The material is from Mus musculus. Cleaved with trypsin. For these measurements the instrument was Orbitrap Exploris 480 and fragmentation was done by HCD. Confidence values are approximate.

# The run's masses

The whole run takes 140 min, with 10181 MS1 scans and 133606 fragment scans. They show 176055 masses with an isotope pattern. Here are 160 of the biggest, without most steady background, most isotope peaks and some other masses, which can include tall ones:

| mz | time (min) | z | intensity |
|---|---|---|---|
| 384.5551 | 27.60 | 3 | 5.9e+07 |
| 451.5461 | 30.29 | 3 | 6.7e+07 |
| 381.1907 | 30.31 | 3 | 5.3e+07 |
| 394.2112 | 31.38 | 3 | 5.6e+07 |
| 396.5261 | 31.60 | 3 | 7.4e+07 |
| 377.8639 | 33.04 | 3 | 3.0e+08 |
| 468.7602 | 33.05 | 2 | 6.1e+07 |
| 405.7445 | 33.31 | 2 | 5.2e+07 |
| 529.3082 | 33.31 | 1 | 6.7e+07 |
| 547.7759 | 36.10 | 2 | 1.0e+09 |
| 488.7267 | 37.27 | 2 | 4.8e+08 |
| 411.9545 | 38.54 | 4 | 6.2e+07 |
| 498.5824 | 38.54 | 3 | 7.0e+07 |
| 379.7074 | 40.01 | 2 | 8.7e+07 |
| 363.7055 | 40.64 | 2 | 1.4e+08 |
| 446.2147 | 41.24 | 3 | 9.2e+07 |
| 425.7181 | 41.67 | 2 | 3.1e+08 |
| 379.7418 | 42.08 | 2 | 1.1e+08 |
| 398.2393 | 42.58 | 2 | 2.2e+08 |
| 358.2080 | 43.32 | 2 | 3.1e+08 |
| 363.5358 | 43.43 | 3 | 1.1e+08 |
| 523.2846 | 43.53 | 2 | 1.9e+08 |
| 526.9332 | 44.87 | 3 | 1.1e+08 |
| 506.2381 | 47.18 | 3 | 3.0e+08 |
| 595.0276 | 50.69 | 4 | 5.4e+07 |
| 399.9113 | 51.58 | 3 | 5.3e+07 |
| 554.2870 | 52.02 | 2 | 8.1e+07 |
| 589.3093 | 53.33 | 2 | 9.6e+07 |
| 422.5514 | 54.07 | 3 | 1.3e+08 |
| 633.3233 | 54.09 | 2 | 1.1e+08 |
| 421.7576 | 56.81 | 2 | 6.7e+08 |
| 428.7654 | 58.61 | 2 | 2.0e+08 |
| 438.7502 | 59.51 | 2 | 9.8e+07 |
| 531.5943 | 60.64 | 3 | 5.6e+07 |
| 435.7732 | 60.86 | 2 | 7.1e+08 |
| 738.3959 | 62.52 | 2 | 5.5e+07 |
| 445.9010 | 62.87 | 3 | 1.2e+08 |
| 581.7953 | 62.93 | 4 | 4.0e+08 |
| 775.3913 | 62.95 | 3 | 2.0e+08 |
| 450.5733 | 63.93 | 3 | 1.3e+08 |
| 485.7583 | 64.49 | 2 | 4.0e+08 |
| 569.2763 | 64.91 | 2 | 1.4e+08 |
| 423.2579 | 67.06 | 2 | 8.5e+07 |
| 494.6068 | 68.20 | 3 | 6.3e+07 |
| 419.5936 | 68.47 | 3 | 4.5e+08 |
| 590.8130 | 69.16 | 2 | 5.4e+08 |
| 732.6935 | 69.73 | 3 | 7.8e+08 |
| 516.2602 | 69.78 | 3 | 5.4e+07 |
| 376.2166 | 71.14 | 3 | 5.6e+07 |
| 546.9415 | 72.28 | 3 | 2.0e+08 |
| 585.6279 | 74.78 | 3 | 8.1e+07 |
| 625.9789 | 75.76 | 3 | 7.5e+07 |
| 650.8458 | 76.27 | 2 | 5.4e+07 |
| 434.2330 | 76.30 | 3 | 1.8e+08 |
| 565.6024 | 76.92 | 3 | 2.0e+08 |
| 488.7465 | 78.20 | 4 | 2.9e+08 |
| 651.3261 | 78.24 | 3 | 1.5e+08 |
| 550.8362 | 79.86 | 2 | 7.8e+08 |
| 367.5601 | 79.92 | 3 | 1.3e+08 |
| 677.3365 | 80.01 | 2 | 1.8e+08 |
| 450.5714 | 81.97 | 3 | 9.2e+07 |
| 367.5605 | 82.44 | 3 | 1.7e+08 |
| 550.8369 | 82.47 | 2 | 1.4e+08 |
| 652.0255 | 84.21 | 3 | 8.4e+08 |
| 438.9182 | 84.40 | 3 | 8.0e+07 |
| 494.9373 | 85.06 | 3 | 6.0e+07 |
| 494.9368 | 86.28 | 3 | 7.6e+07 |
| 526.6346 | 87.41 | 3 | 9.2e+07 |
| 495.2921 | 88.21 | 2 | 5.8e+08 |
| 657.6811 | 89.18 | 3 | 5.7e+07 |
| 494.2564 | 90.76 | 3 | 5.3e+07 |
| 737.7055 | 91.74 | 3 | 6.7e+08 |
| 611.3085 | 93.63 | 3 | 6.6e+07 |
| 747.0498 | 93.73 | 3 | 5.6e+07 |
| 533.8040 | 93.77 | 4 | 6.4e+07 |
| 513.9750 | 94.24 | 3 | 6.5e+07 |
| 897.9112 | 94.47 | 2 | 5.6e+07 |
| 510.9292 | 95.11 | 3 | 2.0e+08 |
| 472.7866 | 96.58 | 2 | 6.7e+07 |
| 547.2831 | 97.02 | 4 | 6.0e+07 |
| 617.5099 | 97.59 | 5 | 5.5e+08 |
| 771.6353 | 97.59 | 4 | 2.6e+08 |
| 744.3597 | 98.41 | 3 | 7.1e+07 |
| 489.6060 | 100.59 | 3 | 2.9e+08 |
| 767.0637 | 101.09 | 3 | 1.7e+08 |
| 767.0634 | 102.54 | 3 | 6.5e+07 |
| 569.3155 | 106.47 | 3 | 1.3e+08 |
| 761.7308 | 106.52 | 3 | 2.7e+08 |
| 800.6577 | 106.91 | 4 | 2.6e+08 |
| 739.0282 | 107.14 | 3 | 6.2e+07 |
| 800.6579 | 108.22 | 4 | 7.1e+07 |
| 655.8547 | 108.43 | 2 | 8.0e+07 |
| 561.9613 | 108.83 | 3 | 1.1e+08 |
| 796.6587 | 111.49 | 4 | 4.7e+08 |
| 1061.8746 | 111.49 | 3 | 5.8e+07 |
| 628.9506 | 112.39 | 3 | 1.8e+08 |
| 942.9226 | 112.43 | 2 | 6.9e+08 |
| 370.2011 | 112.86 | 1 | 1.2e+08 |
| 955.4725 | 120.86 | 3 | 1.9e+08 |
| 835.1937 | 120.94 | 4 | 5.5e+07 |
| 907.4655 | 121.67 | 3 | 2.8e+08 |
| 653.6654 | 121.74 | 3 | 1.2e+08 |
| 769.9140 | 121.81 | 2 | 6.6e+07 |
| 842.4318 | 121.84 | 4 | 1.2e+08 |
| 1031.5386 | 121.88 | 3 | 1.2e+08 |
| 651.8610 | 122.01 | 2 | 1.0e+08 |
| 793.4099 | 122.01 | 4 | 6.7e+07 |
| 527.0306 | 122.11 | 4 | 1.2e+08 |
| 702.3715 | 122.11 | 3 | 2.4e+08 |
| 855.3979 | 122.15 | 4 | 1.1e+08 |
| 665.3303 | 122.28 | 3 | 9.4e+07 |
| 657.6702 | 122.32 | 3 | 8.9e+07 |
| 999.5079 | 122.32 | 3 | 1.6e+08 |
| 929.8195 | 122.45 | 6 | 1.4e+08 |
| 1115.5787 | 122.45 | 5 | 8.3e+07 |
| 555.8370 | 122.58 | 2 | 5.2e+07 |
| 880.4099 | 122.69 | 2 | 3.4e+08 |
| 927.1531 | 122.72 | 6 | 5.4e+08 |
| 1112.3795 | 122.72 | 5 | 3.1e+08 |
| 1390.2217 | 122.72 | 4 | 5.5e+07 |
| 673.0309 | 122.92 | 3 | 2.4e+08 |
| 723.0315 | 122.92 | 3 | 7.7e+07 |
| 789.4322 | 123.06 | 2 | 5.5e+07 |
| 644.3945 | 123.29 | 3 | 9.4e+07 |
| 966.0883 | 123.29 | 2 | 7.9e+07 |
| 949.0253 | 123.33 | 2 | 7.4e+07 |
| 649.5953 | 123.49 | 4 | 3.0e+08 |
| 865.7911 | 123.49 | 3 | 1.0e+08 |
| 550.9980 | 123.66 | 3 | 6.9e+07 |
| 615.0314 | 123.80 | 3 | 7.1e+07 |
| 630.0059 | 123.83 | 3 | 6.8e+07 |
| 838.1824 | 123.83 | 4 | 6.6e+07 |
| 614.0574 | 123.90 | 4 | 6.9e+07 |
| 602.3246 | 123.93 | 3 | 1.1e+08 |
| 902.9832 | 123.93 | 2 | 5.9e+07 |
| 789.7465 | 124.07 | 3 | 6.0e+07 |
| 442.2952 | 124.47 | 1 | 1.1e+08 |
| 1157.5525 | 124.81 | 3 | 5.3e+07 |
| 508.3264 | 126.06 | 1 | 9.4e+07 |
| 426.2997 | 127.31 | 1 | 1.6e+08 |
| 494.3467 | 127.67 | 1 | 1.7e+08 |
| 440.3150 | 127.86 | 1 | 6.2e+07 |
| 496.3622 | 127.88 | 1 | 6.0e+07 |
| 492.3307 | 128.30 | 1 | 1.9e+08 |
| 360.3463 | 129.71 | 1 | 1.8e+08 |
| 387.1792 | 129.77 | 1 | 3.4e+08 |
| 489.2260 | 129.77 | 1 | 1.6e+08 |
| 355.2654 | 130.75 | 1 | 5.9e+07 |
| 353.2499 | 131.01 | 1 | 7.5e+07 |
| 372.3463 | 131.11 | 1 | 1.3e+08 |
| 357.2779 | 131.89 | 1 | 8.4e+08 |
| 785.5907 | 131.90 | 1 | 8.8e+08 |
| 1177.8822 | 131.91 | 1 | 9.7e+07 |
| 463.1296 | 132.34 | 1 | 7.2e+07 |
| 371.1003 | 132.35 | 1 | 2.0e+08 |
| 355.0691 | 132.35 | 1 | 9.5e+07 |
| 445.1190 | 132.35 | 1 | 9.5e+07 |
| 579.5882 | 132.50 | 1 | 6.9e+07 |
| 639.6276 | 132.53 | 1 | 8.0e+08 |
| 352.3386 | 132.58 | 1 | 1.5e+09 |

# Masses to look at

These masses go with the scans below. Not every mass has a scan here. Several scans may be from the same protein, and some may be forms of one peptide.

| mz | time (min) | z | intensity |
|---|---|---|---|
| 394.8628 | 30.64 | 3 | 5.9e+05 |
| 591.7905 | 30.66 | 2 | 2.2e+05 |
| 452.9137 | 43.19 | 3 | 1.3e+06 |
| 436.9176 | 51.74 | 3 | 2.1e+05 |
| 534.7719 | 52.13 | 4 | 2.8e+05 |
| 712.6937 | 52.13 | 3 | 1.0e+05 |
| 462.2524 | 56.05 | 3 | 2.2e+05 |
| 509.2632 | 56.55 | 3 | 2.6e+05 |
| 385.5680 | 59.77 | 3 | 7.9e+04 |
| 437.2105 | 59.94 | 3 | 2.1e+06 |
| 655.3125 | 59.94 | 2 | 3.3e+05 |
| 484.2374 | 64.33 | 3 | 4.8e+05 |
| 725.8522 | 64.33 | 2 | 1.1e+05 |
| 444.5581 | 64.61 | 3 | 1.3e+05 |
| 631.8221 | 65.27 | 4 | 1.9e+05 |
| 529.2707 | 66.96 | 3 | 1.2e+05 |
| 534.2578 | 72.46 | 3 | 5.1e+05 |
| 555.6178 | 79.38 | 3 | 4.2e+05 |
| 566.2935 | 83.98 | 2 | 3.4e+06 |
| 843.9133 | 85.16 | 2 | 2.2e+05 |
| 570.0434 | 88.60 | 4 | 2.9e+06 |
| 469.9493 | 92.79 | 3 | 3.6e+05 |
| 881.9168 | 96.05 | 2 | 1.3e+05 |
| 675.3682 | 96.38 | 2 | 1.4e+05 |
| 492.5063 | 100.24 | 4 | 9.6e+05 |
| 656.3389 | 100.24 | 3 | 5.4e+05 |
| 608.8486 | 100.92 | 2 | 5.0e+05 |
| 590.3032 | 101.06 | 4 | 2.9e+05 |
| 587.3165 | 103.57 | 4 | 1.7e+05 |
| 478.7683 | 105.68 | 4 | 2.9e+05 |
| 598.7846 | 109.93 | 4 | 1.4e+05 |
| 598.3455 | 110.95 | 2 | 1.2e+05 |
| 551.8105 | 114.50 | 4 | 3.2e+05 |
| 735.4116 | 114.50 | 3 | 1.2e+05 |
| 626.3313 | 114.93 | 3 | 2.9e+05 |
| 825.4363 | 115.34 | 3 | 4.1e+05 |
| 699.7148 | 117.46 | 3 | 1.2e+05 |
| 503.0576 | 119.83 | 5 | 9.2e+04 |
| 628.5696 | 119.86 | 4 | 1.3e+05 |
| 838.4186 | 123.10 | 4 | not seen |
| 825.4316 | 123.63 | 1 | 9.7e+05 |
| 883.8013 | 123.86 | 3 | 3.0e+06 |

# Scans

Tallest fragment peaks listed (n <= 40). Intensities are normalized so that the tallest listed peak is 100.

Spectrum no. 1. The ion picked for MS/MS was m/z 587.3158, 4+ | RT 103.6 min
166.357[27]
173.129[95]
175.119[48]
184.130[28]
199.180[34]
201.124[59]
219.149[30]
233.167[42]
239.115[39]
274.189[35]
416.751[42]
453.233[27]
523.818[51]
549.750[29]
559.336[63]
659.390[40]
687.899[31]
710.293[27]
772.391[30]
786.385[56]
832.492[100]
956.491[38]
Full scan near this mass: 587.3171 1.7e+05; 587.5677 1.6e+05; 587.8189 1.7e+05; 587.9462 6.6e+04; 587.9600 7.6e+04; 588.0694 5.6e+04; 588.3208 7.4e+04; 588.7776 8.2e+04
Proposed peptides:
* FVTHVSDWGSLATISTIKEVR, probability 0.90
Protein: Protein CREG1 (Creg1, O88668)
Peak annotations: 175.12 (y1); 274.19 (y2); 832.49 (y7); 416.75 (y7^2+); 523.82 (y9^2+); 559.34 (y10^2+); 659.39 (y12^2+); 687.90 (y13^2+); 786.39 (b7); 549.75 (b10-18^2+); 219.15 (a2); 173.13 (int VT-28); 201.12 (int VT); 239.12 (int TH)

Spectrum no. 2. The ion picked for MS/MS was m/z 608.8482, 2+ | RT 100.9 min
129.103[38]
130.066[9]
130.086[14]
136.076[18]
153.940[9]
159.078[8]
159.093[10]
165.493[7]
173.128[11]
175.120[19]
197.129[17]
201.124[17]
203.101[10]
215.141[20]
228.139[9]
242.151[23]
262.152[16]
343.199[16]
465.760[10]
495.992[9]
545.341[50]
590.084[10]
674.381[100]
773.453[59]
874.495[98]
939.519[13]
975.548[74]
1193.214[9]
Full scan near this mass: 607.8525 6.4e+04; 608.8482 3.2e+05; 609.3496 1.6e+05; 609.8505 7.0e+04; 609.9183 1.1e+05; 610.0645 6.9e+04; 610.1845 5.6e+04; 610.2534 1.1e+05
Proposed peptides:
* GALTTVEGLISR, probability 0.99
Protein: Zinc finger protein ZPR1 (Zpr1, Q62384)
Peak annotations: 175.12 (y1); 262.15 (y2); 545.34 (y5); 674.38 (y6); 773.45 (y7); 874.50 (y8); 975.55 (y9); 242.15 (b3); 343.20 (b4); 173.13 (int TV-28); 197.13 (int LT-18); 201.12 (int TV); 203.10 (int TT); 215.14 (int LT)

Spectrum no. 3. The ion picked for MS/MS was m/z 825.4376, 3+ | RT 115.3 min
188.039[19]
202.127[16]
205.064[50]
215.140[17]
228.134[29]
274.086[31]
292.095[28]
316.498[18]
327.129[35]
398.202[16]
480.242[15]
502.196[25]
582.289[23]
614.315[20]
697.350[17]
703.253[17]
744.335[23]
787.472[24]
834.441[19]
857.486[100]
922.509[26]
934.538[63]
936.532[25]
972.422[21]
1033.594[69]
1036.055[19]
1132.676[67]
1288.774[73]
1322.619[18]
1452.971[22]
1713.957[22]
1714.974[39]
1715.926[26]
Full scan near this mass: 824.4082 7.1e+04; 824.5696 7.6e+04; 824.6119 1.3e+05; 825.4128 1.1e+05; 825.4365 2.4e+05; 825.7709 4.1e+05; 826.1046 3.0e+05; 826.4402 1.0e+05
Proposed peptides:
* GM[Oxidation]SLNLEPDNVGVVVFGNDKLIK, probability 0.90
Protein: ATP synthase F(1) complex subunit alpha, mitochondrial (Atp5f1a, Q03265)
Peak annotations: 787.47 (y7); 934.54 (y8); 1033.59 (y9); 1132.68 (y10); 1288.77 (y12); 1713.96 (y16); 857.49 (y16^2+); 205.06 (b2); 292.10 (b3); 274.09 (b3-18); 502.20 (b5-17); 697.35 (b7-64); 744.34 (b7-17); 228.13 (int LN); 327.13 (int PDN); 582.29 (int PDNVGV); 1714.97 (y16 iso1)

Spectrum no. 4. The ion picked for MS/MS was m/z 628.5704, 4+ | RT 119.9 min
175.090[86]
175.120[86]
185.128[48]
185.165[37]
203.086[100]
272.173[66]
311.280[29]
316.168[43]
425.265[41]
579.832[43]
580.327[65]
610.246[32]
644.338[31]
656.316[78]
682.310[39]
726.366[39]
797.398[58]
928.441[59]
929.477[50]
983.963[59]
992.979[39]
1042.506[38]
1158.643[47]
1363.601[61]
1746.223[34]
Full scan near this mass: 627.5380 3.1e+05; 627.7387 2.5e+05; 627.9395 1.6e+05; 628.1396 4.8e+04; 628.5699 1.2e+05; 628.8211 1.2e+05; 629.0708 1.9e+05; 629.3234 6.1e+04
Proposed peptides:
* MALLVQELLHHQWDAADDIHR, probability 0.90
Protein: Steroid receptor RNA activator 1 (Sra1, Q80VJ2)
Peak annotations: 175.12 (y1); 425.27 (y3); 726.37 (y6); 797.40 (y7); 1363.60 (y11); 682.31 (y11^2+); 928.44 (y15^2+); 203.09 (b2); 316.17 (b3); 983.96 (y16-17^2+); 175.09 (a2); 185.13 (int AL)

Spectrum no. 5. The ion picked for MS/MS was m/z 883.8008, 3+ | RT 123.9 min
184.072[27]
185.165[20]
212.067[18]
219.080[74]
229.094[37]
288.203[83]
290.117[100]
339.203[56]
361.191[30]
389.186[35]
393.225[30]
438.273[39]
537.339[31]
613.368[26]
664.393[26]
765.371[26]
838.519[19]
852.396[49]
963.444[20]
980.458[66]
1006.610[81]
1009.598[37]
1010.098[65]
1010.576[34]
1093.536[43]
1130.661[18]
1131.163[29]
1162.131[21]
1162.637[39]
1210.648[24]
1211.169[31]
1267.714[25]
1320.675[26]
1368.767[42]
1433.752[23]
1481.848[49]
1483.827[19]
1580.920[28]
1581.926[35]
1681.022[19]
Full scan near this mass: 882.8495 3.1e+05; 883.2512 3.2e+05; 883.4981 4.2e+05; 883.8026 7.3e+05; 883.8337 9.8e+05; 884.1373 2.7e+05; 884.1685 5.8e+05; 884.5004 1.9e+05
Proposed peptides:
* NNPPTIVHDKVLNLIQSWADAFR selected as M+1, probability 0.90
Protein: Target of Myb1 membrane trafficking protein (Tom1, O88746)
Peak annotations: 393.23 (y3); 765.37 (y6); 852.40 (y7); 980.46 (y8); 1093.54 (y9); 1320.68 (y11); 1433.75 (y12); 1162.13 (y20^2+); 1210.65 (y21^2+); 229.09 (b2); 963.44 (y8-17); 212.07 (b2-17); 1162.64 (y20^2+ iso1)

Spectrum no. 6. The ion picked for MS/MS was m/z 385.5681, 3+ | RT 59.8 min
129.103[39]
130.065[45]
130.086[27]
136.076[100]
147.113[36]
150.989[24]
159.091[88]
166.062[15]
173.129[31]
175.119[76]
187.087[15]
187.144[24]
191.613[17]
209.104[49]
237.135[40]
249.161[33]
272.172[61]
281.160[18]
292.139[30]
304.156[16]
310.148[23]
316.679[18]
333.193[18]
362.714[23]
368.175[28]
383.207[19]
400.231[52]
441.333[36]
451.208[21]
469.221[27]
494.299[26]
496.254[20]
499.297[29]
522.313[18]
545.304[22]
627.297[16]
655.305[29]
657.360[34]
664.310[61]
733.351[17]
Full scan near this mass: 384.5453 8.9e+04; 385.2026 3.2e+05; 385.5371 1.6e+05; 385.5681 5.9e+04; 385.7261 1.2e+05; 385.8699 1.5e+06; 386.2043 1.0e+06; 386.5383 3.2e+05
Proposed peptides:
* GKTPLIAAVER, probability 0.75
Protein: 2-5A-dependent ribonuclease (Rnasel, Q05921), if the peptide is right
Peak annotations: 175.12 (y1); 304.16 (y2); 545.30 (y5); 249.16 (b5^2+)

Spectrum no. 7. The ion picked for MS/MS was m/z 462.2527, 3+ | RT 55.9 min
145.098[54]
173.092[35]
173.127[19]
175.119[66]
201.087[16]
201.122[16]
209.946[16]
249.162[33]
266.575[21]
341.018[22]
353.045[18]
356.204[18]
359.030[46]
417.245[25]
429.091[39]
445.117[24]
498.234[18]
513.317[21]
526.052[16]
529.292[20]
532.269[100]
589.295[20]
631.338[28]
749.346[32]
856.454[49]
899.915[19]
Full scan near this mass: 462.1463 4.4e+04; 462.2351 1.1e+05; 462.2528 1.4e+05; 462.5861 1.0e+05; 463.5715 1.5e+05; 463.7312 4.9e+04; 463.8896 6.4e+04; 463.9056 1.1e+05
Proposed peptides:
* TALKDPGAVDLER, probability 0.99
Protein: MIF4G domain-containing protein (Mif4gd, Q3UBZ5)
Peak annotations: 175.12 (y1); 417.25 (y3); 532.27 (y4); 631.34 (y5); 856.45 (y8); 173.09 (b2); 529.29 (b5); 145.10 (a2)

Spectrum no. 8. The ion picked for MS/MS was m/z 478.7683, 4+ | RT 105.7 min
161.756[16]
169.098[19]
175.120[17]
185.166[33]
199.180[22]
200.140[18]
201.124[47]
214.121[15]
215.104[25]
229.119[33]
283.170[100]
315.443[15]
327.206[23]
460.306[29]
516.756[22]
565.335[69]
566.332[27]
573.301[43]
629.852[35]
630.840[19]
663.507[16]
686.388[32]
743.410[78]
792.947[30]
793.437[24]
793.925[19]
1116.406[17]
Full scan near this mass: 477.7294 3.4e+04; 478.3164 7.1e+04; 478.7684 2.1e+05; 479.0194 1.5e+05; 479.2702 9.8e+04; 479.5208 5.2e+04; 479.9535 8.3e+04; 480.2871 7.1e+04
Proposed peptides:
* VDIVNLLLSHGADPHRR, probability 0.99
Protein: 2-5A-dependent ribonuclease (Rnasel, Q05921)
Peak annotations: 175.12 (y1); 565.34 (y4); 283.17 (y4^2+); 516.76 (y9^2+); 573.30 (y10^2+); 629.85 (y11^2+); 686.39 (y12^2+); 743.41 (y13^2+); 792.95 (y14^2+); 215.10 (b2); 201.12 (int LS); 214.12 (int VN); 229.12 (int DI); 327.21 (int IVN)

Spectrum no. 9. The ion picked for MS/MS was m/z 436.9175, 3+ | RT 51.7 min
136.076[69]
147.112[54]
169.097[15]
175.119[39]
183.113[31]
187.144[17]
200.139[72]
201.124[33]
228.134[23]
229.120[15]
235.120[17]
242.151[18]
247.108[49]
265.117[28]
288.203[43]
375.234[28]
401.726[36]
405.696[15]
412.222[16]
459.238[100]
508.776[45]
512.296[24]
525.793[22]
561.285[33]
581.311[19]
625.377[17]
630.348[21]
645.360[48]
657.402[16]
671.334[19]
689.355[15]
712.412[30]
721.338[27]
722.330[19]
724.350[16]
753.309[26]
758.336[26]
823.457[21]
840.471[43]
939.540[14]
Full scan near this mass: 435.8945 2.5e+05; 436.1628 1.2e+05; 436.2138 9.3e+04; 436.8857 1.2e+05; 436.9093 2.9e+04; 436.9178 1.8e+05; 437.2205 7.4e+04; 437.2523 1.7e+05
Proposed peptides:
* LQQVQSLHSLR, probability 0.99
Protein: DNA fragmentation factor subunit alpha (Dffa, O54786)
Peak annotations: 175.12 (y1); 288.20 (y2); 375.23 (y3); 512.30 (y4); 625.38 (y5); 712.41 (y6); 840.47 (y7); 939.54 (y8); 242.15 (b2); 412.22 (y7-17^2+); 525.79 (y9-17^2+)

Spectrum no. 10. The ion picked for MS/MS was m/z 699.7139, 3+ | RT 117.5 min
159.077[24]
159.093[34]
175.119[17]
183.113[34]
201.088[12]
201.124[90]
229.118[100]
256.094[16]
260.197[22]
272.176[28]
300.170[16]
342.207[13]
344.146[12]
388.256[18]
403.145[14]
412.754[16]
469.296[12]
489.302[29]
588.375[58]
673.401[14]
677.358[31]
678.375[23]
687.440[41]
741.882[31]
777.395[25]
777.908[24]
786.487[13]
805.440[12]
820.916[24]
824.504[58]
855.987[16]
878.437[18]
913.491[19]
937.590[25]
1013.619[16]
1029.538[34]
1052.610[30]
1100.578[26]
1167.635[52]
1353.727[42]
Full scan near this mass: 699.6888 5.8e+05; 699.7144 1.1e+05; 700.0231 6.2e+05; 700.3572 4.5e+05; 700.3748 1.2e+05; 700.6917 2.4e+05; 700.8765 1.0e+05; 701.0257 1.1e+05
Proposed peptides:
* TGIDTSSTAHLNLISNLLAR, probability 0.90
Protein: Protein DOP1B (Dop1b, Q3UHQ6)
Peak annotations: 175.12 (y1); 673.40 (y6); 786.49 (y7); 1013.62 (y9); 805.44 (y15^2+); 855.99 (y16^2+); 913.49 (y17^2+); 159.08 (b2); 342.21 (y3-17)
Probable second peptide in the scan: LDLDSAEWDDIHVVTGALK, 3+, precursor 699.69. Ions: 229.12 (b2); 260.20 (y2); 388.26 (y4); 489.30 (y5); 588.38 (y6); 687.44 (y7); 824.50 (y8); 937.59 (y9); 1052.61 (y10); 1167.64 (y11); 1353.73 (y12)

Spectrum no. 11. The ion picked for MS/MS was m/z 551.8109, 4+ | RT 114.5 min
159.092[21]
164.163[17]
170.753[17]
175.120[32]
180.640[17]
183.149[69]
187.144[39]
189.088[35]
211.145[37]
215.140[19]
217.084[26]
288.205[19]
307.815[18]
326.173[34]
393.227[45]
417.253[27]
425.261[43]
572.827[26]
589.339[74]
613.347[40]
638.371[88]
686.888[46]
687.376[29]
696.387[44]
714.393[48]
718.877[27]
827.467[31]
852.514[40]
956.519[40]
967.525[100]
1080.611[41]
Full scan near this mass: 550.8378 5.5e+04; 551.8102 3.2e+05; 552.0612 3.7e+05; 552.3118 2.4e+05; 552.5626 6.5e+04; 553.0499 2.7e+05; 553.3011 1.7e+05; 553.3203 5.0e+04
Proposed peptides:
* KGQWLTLEAPLDTINVHLR, probability 0.99
Protein: Lysosomal alpha-glucosidase (Gaa, P70699)
Peak annotations: 175.12 (y1); 288.21 (y2); 425.26 (y3); 638.37 (y5); 852.51 (y7); 967.53 (y8); 1080.61 (y9); 589.34 (y10^2+); 393.23 (y10^3+); 613.35 (b5); 714.39 (b6); 827.47 (b7); 956.52 (b8); 696.39 (b6-18); 718.88 (b13-17^2+); 183.15 (int PL-28); 187.14 (int LT-28); 189.09 (int DT-28); 211.15 (int PL); 215.14 (int LT); 217.08 (int DT); 326.17 (int PLD); 159.09 (W immonium)

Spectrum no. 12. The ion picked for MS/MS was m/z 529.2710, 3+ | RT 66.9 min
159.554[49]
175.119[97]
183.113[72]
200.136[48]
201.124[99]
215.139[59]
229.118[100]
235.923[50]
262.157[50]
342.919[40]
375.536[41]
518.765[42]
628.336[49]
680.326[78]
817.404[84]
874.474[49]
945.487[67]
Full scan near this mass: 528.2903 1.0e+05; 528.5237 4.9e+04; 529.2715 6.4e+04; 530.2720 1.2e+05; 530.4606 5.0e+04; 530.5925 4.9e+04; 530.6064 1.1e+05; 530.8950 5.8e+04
Proposed peptides:
* EVVELAQHYENVR, probability 0.90
Protein: Xylosyltransferase 2 (Xylt2, Q9EPL0)
Peak annotations: 175.12 (y1); 680.33 (y5); 817.40 (y6); 229.12 (b2); 201.12 (a2)

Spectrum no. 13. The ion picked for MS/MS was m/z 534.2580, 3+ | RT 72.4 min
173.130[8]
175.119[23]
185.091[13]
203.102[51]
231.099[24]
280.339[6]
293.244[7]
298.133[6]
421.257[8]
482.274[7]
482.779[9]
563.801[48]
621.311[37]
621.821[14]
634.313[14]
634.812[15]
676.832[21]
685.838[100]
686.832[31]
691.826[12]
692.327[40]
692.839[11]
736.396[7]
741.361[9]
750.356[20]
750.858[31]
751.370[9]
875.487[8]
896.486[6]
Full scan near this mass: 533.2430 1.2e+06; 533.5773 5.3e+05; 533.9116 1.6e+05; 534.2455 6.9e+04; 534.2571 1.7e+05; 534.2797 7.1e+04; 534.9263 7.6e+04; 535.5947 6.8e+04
Proposed peptides:
* TEEDYARDSLFVR, probability 0.99
Protein: Protein CREG1 (Creg1, O88668)
Peak annotations: 175.12 (y1); 421.26 (y3); 736.40 (y6); 482.27 (y8^2+); 563.80 (y9^2+); 621.31 (y10^2+); 685.84 (y11^2+); 750.36 (y12^2+); 231.10 (b2); 875.49 (y7-17); 676.83 (y11-18^2+); 741.36 (y12-18^2+); 203.10 (a2); 482.78 (y8^2+ iso1); 750.86 (y12^2+ iso1)

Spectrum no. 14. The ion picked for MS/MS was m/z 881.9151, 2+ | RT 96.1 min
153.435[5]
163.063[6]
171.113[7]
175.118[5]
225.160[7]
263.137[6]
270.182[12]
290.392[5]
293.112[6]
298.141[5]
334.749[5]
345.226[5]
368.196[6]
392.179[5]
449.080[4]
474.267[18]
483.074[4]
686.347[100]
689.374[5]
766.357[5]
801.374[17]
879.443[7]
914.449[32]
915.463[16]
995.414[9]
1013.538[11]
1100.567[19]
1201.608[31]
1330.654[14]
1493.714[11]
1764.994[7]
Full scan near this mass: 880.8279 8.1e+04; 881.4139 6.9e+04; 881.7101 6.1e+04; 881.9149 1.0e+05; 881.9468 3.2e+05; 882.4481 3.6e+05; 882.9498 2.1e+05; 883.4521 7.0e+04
Proposed peptides: unidentified

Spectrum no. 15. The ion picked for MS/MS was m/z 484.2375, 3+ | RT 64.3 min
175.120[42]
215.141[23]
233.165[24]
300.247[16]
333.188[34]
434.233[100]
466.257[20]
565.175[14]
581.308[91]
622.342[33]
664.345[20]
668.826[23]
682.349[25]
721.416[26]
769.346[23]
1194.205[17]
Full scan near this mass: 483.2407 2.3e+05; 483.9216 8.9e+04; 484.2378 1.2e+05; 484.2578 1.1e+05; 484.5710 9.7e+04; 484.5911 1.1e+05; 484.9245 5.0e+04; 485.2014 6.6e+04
Proposed peptides:
* KQYDSFTFTASR, probability 0.90
Protein: Transmembrane emp24 domain-containing protein 7 (Tmed7, D3YZZ5)
Peak annotations: 175.12 (y1); 333.19 (y3); 434.23 (y4); 581.31 (y5); 682.35 (y6); 769.35 (b6); 664.35 (y6-18)

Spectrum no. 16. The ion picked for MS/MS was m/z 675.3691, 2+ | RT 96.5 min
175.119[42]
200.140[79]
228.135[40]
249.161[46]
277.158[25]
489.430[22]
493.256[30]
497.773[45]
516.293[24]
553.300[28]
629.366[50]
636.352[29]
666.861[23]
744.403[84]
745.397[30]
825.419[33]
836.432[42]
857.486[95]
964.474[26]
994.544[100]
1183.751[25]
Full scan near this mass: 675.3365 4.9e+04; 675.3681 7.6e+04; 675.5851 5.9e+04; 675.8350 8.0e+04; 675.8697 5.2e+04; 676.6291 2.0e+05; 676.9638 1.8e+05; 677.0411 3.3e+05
Proposed peptides:
* INQHLDTKQPR, probability 0.99
Protein: Myosin, heavy polypeptide 1, skeletal muscle, adult (Myh1, B2RWX0)
Peak annotations: 175.12 (y1); 629.37 (y5); 744.40 (y6); 857.49 (y7); 994.54 (y8); 497.77 (y8^2+); 228.14 (b2); 493.26 (b4); 553.30 (y9-17^2+); 200.14 (a2); 666.86 (p-17^2+)

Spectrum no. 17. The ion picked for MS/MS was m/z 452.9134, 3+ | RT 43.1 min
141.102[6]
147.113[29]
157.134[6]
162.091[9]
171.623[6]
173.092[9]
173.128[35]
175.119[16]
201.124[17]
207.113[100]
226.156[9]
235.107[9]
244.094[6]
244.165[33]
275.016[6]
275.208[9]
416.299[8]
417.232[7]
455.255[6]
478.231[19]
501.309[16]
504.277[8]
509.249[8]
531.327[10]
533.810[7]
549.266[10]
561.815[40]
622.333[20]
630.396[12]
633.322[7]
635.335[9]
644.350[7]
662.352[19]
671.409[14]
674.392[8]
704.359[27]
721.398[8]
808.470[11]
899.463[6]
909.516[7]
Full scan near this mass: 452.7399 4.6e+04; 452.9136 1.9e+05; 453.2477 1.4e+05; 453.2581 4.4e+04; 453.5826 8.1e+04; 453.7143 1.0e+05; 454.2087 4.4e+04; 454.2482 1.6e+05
Proposed peptides:
* SFGGVTHGLPEKK, probability 0.99
Protein: Very long-chain specific acyl-CoA dehydrogenase, mitochondrial (Acadvl, P50544)
Peak annotations: 147.11 (y1); 275.21 (y2); 501.31 (y4); 671.41 (y6); 808.47 (y7); 909.52 (y8); 455.26 (y8^2+); 561.82 (y11^2+); 235.11 (b2); 549.27 (b6); 207.11 (a2); 173.13 (int VT-28); 201.12 (int VT)

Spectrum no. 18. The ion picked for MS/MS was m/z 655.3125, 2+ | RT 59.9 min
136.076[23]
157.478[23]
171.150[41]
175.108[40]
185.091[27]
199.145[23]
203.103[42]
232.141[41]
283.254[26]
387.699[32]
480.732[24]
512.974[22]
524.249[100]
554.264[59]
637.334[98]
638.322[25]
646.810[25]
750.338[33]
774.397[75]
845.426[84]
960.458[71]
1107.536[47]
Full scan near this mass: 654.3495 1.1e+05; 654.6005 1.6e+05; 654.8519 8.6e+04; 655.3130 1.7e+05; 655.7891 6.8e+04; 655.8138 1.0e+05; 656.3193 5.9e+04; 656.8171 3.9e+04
Proposed peptides:
* TTFDAHIYEGR, probability 0.99
Protein: Protein kinase C delta type (Prkcd, P28867)
Peak annotations: 232.14 (y2); 524.25 (y4); 637.33 (y5); 774.40 (y6); 387.70 (y6^2+); 845.43 (y7); 960.46 (y8); 480.73 (y8^2+); 1107.54 (y9); 554.26 (y9^2+); 203.10 (b2); 185.09 (b2-18); 175.11 (a2); 646.81 (p-17^2+); 136.08 (Y immonium)

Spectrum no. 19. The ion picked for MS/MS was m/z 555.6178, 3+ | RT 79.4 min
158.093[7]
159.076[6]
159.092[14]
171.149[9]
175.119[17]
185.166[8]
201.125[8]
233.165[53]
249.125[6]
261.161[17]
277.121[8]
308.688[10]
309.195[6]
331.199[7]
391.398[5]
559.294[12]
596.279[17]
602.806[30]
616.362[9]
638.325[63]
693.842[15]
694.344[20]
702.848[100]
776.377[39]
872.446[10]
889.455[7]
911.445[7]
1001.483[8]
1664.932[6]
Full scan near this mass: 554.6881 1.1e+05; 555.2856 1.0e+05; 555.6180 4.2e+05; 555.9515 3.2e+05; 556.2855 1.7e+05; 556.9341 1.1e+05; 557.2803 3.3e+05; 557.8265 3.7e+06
Proposed peptides:
* LFEASVETGDRVWR, probability 0.99
Protein: Cytosol aminopeptidase (Lap3, Q9CPY7)
Peak annotations: 175.12 (y1); 616.36 (y4); 308.69 (y4^2+); 889.46 (y7); 559.29 (y9^2+); 602.81 (y10^2+); 638.33 (y11^2+); 702.85 (y12^2+); 261.16 (b2); 776.38 (b7); 158.09 (y1-17); 872.45 (y7-17); 1001.48 (y8-17); 693.84 (y12-18^2+); 694.34 (y12-17^2+); 233.17 (a2); 159.08 (int AS); 249.13 (int FE-28); 277.12 (int FE); 159.09 (W immonium)

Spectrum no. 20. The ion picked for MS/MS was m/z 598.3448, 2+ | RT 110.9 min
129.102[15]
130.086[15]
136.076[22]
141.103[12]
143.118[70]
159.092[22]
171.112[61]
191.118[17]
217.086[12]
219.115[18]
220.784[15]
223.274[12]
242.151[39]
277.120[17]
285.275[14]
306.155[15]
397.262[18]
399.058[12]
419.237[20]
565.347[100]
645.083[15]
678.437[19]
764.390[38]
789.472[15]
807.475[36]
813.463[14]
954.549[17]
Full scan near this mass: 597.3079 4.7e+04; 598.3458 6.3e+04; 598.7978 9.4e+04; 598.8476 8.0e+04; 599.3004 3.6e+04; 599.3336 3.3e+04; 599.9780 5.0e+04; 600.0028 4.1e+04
Proposed peptides:
* GLAFEIPAHIK, probability 0.99
Protein: ATP-dependent RNA helicase DDX1 (Ddx1, Q91VR5)
Peak annotations: 397.26 (y3); 565.35 (y5); 678.44 (y6); 807.48 (y7); 954.55 (y8); 171.11 (b2); 242.15 (b3); 129.10 (y1-18); 130.09 (y1-17); 789.47 (y7-18); 143.12 (a2); 191.12 (int AF-28); 219.12 (int AF); 277.12 (int FE); 306.16 (int PAH)

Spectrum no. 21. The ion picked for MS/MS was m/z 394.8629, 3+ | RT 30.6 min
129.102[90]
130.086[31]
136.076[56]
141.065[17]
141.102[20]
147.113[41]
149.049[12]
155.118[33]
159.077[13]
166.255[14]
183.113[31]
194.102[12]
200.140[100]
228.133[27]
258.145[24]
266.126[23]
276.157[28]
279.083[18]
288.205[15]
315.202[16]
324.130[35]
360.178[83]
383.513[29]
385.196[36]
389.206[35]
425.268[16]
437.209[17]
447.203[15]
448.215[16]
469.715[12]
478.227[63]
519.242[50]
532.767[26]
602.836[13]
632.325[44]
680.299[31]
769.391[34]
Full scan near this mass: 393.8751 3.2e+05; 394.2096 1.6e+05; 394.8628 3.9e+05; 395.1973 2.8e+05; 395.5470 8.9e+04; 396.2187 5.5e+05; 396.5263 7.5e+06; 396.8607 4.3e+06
Proposed peptides:
* NIGEHINEEK, probability 0.99
Protein: 2-5A-dependent ribonuclease (Rnasel, Q05921)
Peak annotations: 147.11 (y1); 276.16 (y2); 519.24 (y4); 632.33 (y5); 769.39 (y6); 385.20 (y6^2+); 478.23 (y8^2+); 228.13 (b2); 129.10 (y1-18); 130.09 (y1-17); 258.15 (y2-18); 469.72 (y8-17^2+); 200.14 (a2); 324.13 (int GEH)

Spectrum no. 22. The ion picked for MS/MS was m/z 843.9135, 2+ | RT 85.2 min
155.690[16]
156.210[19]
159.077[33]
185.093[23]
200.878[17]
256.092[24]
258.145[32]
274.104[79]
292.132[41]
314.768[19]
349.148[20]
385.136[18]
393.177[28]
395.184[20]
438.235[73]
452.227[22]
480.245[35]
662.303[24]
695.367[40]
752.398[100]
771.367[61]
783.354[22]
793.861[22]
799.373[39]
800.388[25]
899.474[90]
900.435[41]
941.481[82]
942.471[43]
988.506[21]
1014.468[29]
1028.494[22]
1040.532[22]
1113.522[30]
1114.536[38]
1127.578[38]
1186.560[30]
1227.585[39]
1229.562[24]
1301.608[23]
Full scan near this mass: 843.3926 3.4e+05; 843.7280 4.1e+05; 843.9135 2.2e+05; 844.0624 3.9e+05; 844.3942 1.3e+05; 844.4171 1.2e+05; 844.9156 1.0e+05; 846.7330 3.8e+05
Proposed peptides:
* LDTTESVGIYQGFEK, probability 0.90
Protein: Protein kinase C delta type (Prkcd, P28867)
Peak annotations: 480.25 (y4); 771.37 (y6); 941.48 (y8); 1040.53 (y9); 1127.58 (y10); 258.15 (y2-18)

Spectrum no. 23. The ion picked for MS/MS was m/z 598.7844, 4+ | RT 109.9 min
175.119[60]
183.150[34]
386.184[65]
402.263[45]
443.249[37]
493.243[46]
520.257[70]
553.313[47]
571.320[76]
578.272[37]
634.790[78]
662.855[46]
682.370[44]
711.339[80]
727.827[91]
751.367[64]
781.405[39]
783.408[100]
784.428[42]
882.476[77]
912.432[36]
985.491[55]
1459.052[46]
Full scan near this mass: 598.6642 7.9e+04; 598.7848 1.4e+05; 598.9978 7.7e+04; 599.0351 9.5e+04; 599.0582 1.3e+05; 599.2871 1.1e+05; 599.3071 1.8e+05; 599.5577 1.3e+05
Proposed peptides:
* THFPLDVQWNDLDYMDARR, probability 0.90
Protein: Lysosomal alpha-glucosidase (Gaa, P70699)
Peak annotations: 175.12 (y1); 402.26 (y3); 520.26 (y8^2+); 634.79 (y10^2+); 727.83 (y11^2+); 386.18 (b3); 711.34 (b6)

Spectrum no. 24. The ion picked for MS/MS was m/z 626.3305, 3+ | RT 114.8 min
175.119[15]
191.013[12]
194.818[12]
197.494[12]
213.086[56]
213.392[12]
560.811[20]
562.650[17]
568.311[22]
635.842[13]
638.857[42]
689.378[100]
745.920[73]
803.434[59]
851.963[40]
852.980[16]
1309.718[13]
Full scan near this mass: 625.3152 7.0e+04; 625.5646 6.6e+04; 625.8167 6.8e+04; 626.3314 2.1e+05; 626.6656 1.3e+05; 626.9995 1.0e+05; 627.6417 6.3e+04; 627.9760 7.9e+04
Proposed peptides:
* SSPDLTGVVAVYEDLRR, probability 0.90
Protein: Target of Myb1 membrane trafficking protein (Tom1, O88746)
Peak annotations: 175.12 (y1); 560.81 (y9^2+); 638.86 (y11^2+); 689.38 (y12^2+); 745.92 (y13^2+); 803.43 (y14^2+); 851.96 (y15^2+); 568.31 (y15^3+); 213.09 (int PD)

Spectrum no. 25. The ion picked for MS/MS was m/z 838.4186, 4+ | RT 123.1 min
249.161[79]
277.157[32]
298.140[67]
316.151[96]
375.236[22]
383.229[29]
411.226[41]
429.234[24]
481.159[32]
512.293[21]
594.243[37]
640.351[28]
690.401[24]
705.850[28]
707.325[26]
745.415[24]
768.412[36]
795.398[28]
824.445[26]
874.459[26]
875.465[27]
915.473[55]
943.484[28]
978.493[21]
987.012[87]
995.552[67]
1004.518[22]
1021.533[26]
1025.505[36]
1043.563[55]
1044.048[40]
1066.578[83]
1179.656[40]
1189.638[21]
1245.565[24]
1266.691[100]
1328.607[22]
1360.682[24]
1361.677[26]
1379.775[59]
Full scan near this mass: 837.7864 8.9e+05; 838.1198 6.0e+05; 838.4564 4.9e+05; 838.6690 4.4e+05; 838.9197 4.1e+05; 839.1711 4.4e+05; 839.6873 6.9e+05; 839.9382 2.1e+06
Proposed peptides: not identified

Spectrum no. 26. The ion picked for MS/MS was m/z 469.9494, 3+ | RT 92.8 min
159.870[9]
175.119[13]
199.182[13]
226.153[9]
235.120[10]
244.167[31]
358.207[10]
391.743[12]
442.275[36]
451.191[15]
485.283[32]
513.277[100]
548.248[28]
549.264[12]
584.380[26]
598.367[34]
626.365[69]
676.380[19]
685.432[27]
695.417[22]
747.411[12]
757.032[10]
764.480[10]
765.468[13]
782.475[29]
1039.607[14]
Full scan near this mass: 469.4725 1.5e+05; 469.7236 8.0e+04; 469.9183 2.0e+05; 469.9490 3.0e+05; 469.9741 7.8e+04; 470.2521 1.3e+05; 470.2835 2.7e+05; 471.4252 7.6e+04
Proposed peptides:
* GRDLALPTLLNPK, probability 0.99
Protein: Mannosyl-oligosaccharide glucosidase (Mogs, Q80UM7)
Peak annotations: 244.17 (y2); 358.21 (y3); 584.38 (y5); 685.43 (y6); 782.48 (y7); 391.74 (y7^2+); 513.28 (b5); 626.37 (b6); 764.48 (y7-18); 485.28 (a5); 598.37 (a6)

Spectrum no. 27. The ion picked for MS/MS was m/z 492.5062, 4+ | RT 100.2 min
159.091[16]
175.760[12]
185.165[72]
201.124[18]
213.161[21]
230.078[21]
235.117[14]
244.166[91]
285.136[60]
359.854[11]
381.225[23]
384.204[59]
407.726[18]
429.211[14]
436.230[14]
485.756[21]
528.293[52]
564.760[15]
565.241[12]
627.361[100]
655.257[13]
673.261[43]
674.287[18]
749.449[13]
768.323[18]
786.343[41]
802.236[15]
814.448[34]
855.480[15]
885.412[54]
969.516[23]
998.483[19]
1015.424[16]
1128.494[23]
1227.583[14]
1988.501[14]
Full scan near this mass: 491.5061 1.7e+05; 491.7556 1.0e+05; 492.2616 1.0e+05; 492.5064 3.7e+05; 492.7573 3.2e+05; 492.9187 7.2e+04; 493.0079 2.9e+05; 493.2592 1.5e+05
Proposed peptides:
* VLEGHSDFINDLVFHPK, probability 0.99
Protein: Nucleoporin Nup37 (Nup37, Q9CWU9)
Peak annotations: 244.17 (y2); 381.23 (y3); 528.29 (y4); 627.36 (y5); 855.48 (y7); 969.52 (y8); 213.16 (b2); 885.41 (b8); 998.48 (b9); 185.17 (a2); 230.08 (int ND); 235.12 (int HP); 285.14 (int FH); 384.20 (int VFH)

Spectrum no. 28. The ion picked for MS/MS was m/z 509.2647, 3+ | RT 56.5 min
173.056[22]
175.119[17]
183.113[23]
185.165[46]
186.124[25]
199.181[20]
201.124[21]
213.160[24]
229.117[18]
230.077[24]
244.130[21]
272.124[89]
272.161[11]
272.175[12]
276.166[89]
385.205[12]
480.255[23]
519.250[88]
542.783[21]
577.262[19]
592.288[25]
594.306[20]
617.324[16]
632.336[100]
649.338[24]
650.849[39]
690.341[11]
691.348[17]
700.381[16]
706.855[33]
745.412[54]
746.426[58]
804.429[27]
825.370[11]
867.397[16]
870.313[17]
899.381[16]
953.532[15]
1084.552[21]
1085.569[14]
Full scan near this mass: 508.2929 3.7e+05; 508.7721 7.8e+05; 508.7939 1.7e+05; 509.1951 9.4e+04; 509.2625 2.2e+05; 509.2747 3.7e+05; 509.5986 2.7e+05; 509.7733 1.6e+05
Proposed peptides:
* LDNVMLDRDGHIK, probability 0.90
Protein: Protein kinase C delta type (Prkcd, P28867)
Peak annotations: 953.53 (y8); 1084.55 (y9); 542.78 (y9^2+); 649.34 (y11^2+); 706.86 (y12^2+); 229.12 (b2); 690.34 (b12^2+); 201.12 (a2)

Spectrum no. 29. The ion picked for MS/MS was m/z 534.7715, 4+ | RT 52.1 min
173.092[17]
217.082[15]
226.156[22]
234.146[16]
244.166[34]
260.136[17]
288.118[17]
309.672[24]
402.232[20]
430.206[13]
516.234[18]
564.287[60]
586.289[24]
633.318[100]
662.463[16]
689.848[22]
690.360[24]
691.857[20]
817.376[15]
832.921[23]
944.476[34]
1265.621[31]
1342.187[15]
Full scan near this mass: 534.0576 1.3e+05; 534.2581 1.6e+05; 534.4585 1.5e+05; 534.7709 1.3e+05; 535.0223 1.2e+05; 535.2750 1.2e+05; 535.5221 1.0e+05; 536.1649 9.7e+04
Proposed peptides:
* ASEALGSAALPSHSSAISQHSK, probability 0.90
Protein: Alpha-ketoglutarate dehydrogenase component 4 (Kgd4, Q9CQX8)
Peak annotations: 234.15 (y2); 586.29 (y5); 944.48 (y9); 1265.62 (y12); 633.32 (y12^2+); 689.85 (y13^2+); 832.92 (y17^2+); 288.12 (b3); 217.08 (int SE)

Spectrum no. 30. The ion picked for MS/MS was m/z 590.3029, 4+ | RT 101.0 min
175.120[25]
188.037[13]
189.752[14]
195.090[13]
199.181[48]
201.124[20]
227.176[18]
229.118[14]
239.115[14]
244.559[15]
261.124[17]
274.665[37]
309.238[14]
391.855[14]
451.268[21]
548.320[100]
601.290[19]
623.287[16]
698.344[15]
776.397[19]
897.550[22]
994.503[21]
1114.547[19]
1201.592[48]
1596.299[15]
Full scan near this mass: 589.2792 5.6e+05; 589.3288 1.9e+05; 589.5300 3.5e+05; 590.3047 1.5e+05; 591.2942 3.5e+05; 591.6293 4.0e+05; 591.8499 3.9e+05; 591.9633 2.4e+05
Proposed peptides:
* WAHLDIAGVM[Oxidation]TNKDEIPYLR, probability 0.90
Protein: Cytosol aminopeptidase (Lap3, Q9CPY7)
Peak annotations: 175.12 (y1); 451.27 (y3); 548.32 (y4); 274.67 (y4^2+); 698.34 (y11^2+); 776.40 (y13^2+); 623.29 (b5)

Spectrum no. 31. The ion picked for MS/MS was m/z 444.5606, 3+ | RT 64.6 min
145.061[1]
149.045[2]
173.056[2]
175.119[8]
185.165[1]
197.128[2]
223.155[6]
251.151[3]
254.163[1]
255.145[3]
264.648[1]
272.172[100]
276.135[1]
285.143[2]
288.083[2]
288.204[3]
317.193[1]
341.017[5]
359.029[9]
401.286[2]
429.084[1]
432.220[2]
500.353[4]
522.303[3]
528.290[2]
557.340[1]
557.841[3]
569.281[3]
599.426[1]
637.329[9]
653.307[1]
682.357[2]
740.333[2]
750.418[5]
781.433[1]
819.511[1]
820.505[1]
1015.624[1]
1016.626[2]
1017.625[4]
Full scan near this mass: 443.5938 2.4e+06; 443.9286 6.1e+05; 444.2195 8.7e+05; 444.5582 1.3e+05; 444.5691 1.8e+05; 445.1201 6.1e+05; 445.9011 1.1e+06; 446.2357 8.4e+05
Proposed peptides:
* DGTGFAVIHDAAR selected as M+2, probability 0.90
Protein: Cyclin-dependent kinase 4 inhibitor C (Cdkn2c, Q60772)
Peak annotations: 175.12 (y1); 317.19 (y3); 432.22 (y4); 569.28 (y5); 285.14 (y5^2+); 682.36 (y6); 781.43 (y7); 173.06 (b2); 276.14 (y5-18^2+); 145.06 (a2)

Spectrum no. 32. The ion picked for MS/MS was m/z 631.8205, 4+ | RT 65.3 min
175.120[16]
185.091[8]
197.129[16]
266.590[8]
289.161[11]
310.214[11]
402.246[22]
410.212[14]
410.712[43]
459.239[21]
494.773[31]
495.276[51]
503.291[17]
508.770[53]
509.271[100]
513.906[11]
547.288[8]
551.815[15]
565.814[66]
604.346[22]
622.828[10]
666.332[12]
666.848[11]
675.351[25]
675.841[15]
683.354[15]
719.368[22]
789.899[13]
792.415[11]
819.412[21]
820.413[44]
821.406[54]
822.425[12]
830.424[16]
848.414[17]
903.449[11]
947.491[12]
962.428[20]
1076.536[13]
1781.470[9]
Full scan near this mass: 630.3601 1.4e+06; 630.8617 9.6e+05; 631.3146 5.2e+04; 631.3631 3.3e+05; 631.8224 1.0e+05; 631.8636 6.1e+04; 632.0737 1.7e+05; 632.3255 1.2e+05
Proposed peptides:
* EKLRQDLEAEHVEVEDTTLNR, probability 0.99
Protein: BolA-like protein 2 (Bola2, Q8BGS2)
Peak annotations: 175.12 (y1); 289.16 (y2); 402.25 (y3); 503.29 (y4); 604.35 (y5); 719.37 (y6); 848.41 (y7); 947.49 (y8); 1076.54 (y9); 675.35 (b11^2+); 903.45 (b15^2+); 666.33 (b11-18^2+); 830.42 (b14-17^2+)

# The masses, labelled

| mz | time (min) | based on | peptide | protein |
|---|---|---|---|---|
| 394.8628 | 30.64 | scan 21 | NIGEHINEEK | Rnasel |
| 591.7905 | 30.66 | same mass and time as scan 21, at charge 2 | NIGEHINEEK | Rnasel |
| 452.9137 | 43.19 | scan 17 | SFGGVTHGLPEKK | Acadvl |
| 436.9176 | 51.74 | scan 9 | LQQVQSLHSLR | Dffa |
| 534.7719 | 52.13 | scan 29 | ASEALGSAALPSHSSAISQHSK | Kgd4 |
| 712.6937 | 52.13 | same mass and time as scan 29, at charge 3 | ASEALGSAALPSHSSAISQHSK | Kgd4 |
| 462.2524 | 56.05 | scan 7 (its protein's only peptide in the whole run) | TALKDPGAVDLER | Mif4gd (rests on one peptide) |
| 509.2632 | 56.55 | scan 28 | LDNVMLDRDGHIK | Prkcd |
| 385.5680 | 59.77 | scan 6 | GKTPLIAAVER (uncertain) | Rnasel, if the peptide is right |
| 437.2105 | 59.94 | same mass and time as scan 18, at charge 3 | TTFDAHIYEGR | Prkcd |
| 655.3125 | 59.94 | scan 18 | TTFDAHIYEGR | Prkcd |
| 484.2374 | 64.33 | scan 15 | KQYDSFTFTASR | Tmed7 |
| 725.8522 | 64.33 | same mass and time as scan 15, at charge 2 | KQYDSFTFTASR | Tmed7 |
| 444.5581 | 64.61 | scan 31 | DGTGFAVIHDAAR selected as M+2 | Cdkn2c |
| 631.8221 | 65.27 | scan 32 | EKLRQDLEAEHVEVEDTTLNR | Bola2 |
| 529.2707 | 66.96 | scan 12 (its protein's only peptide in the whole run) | EVVELAQHYENVR | Xylt2 (rests on one peptide) |
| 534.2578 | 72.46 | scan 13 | TEEDYARDSLFVR | Creg1 |
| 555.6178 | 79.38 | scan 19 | LFEASVETGDRVWR | Lap3 |
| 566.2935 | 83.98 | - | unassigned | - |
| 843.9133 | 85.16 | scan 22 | LDTTESVGIYQGFEK | Prkcd |
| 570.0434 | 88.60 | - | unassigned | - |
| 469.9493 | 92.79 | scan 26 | GRDLALPTLLNPK | Mogs |
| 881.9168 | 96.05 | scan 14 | unassigned | - |
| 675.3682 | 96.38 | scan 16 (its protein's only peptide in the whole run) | INQHLDTKQPR | Myh1 (rests on one peptide) |
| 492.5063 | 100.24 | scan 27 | VLEGHSDFINDLVFHPK | Nup37 |
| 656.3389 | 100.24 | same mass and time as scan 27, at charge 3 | VLEGHSDFINDLVFHPK | Nup37 |
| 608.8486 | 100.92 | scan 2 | GALTTVEGLISR | Zpr1 |
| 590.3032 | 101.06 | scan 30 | WAHLDIAGVM[Oxidation]TNKDEIPYLR | Lap3 |
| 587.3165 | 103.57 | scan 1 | FVTHVSDWGSLATISTIKEVR | Creg1 |
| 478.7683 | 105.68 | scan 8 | VDIVNLLLSHGADPHRR | Rnasel |
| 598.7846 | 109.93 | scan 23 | THFPLDVQWNDLDYMDARR | Gaa |
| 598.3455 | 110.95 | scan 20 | GLAFEIPAHIK | Ddx1 |
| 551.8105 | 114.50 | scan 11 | KGQWLTLEAPLDTINVHLR | Gaa |
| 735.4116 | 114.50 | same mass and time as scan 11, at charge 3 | KGQWLTLEAPLDTINVHLR | Gaa |
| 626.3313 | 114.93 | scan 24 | SSPDLTGVVAVYEDLRR | Tom1 |
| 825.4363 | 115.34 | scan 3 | GM[Oxidation]SLNLEPDNVGVVVFGNDKLIK | Atp5f1a |
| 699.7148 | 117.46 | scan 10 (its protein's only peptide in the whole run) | TGIDTSSTAHLNLISNLLAR | Dop1b (rests on one peptide) |
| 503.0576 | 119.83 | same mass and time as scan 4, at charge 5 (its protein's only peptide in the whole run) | MALLVQELLHHQWDAADDIHR | Sra1 (rests on one peptide) |
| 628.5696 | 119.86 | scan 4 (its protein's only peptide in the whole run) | MALLVQELLHHQWDAADDIHR | Sra1 (rests on one peptide) |
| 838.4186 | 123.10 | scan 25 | unassigned | - |
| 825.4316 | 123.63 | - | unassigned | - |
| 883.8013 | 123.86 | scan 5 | NNPPTIVHDKVLNLIQSWADAFR selected as M+1 | Tom1 |

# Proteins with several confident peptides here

- Scans 1 and 13: 2 peptides of Protein CREG1 (Creg1, O88668). These scans cover residues 61-81 and 162-174 of its 220 residues.
- Scans 5 and 24: 2 peptides of Target of Myb1 membrane trafficking protein (Tom1, O88746). These scans cover residues 107-146 of its 492 residues.
- Scans 8 and 21: 2 peptides of 2-5A-dependent ribonuclease (Rnasel, Q05921). These scans cover residues 72-88 and 667-676 of its 735 residues. Scan 6 may belong here too.
- Scans 11 and 23: 2 peptides of Lysosomal alpha-glucosidase (Gaa, P70699). These scans cover residues 394-412 and 802-820 of its 953 residues.
- Scans 18, 22 and 28: 3 peptides of Protein kinase C delta type (Prkcd, P28867). These scans cover residues 57-67, 302-316 and 474-486 of its 674 residues.
- Scans 19 and 30: 2 peptides of Cytosol aminopeptidase (Lap3, Q9CPY7). These scans cover residues 418-431 and 477-496 of its 519 residues.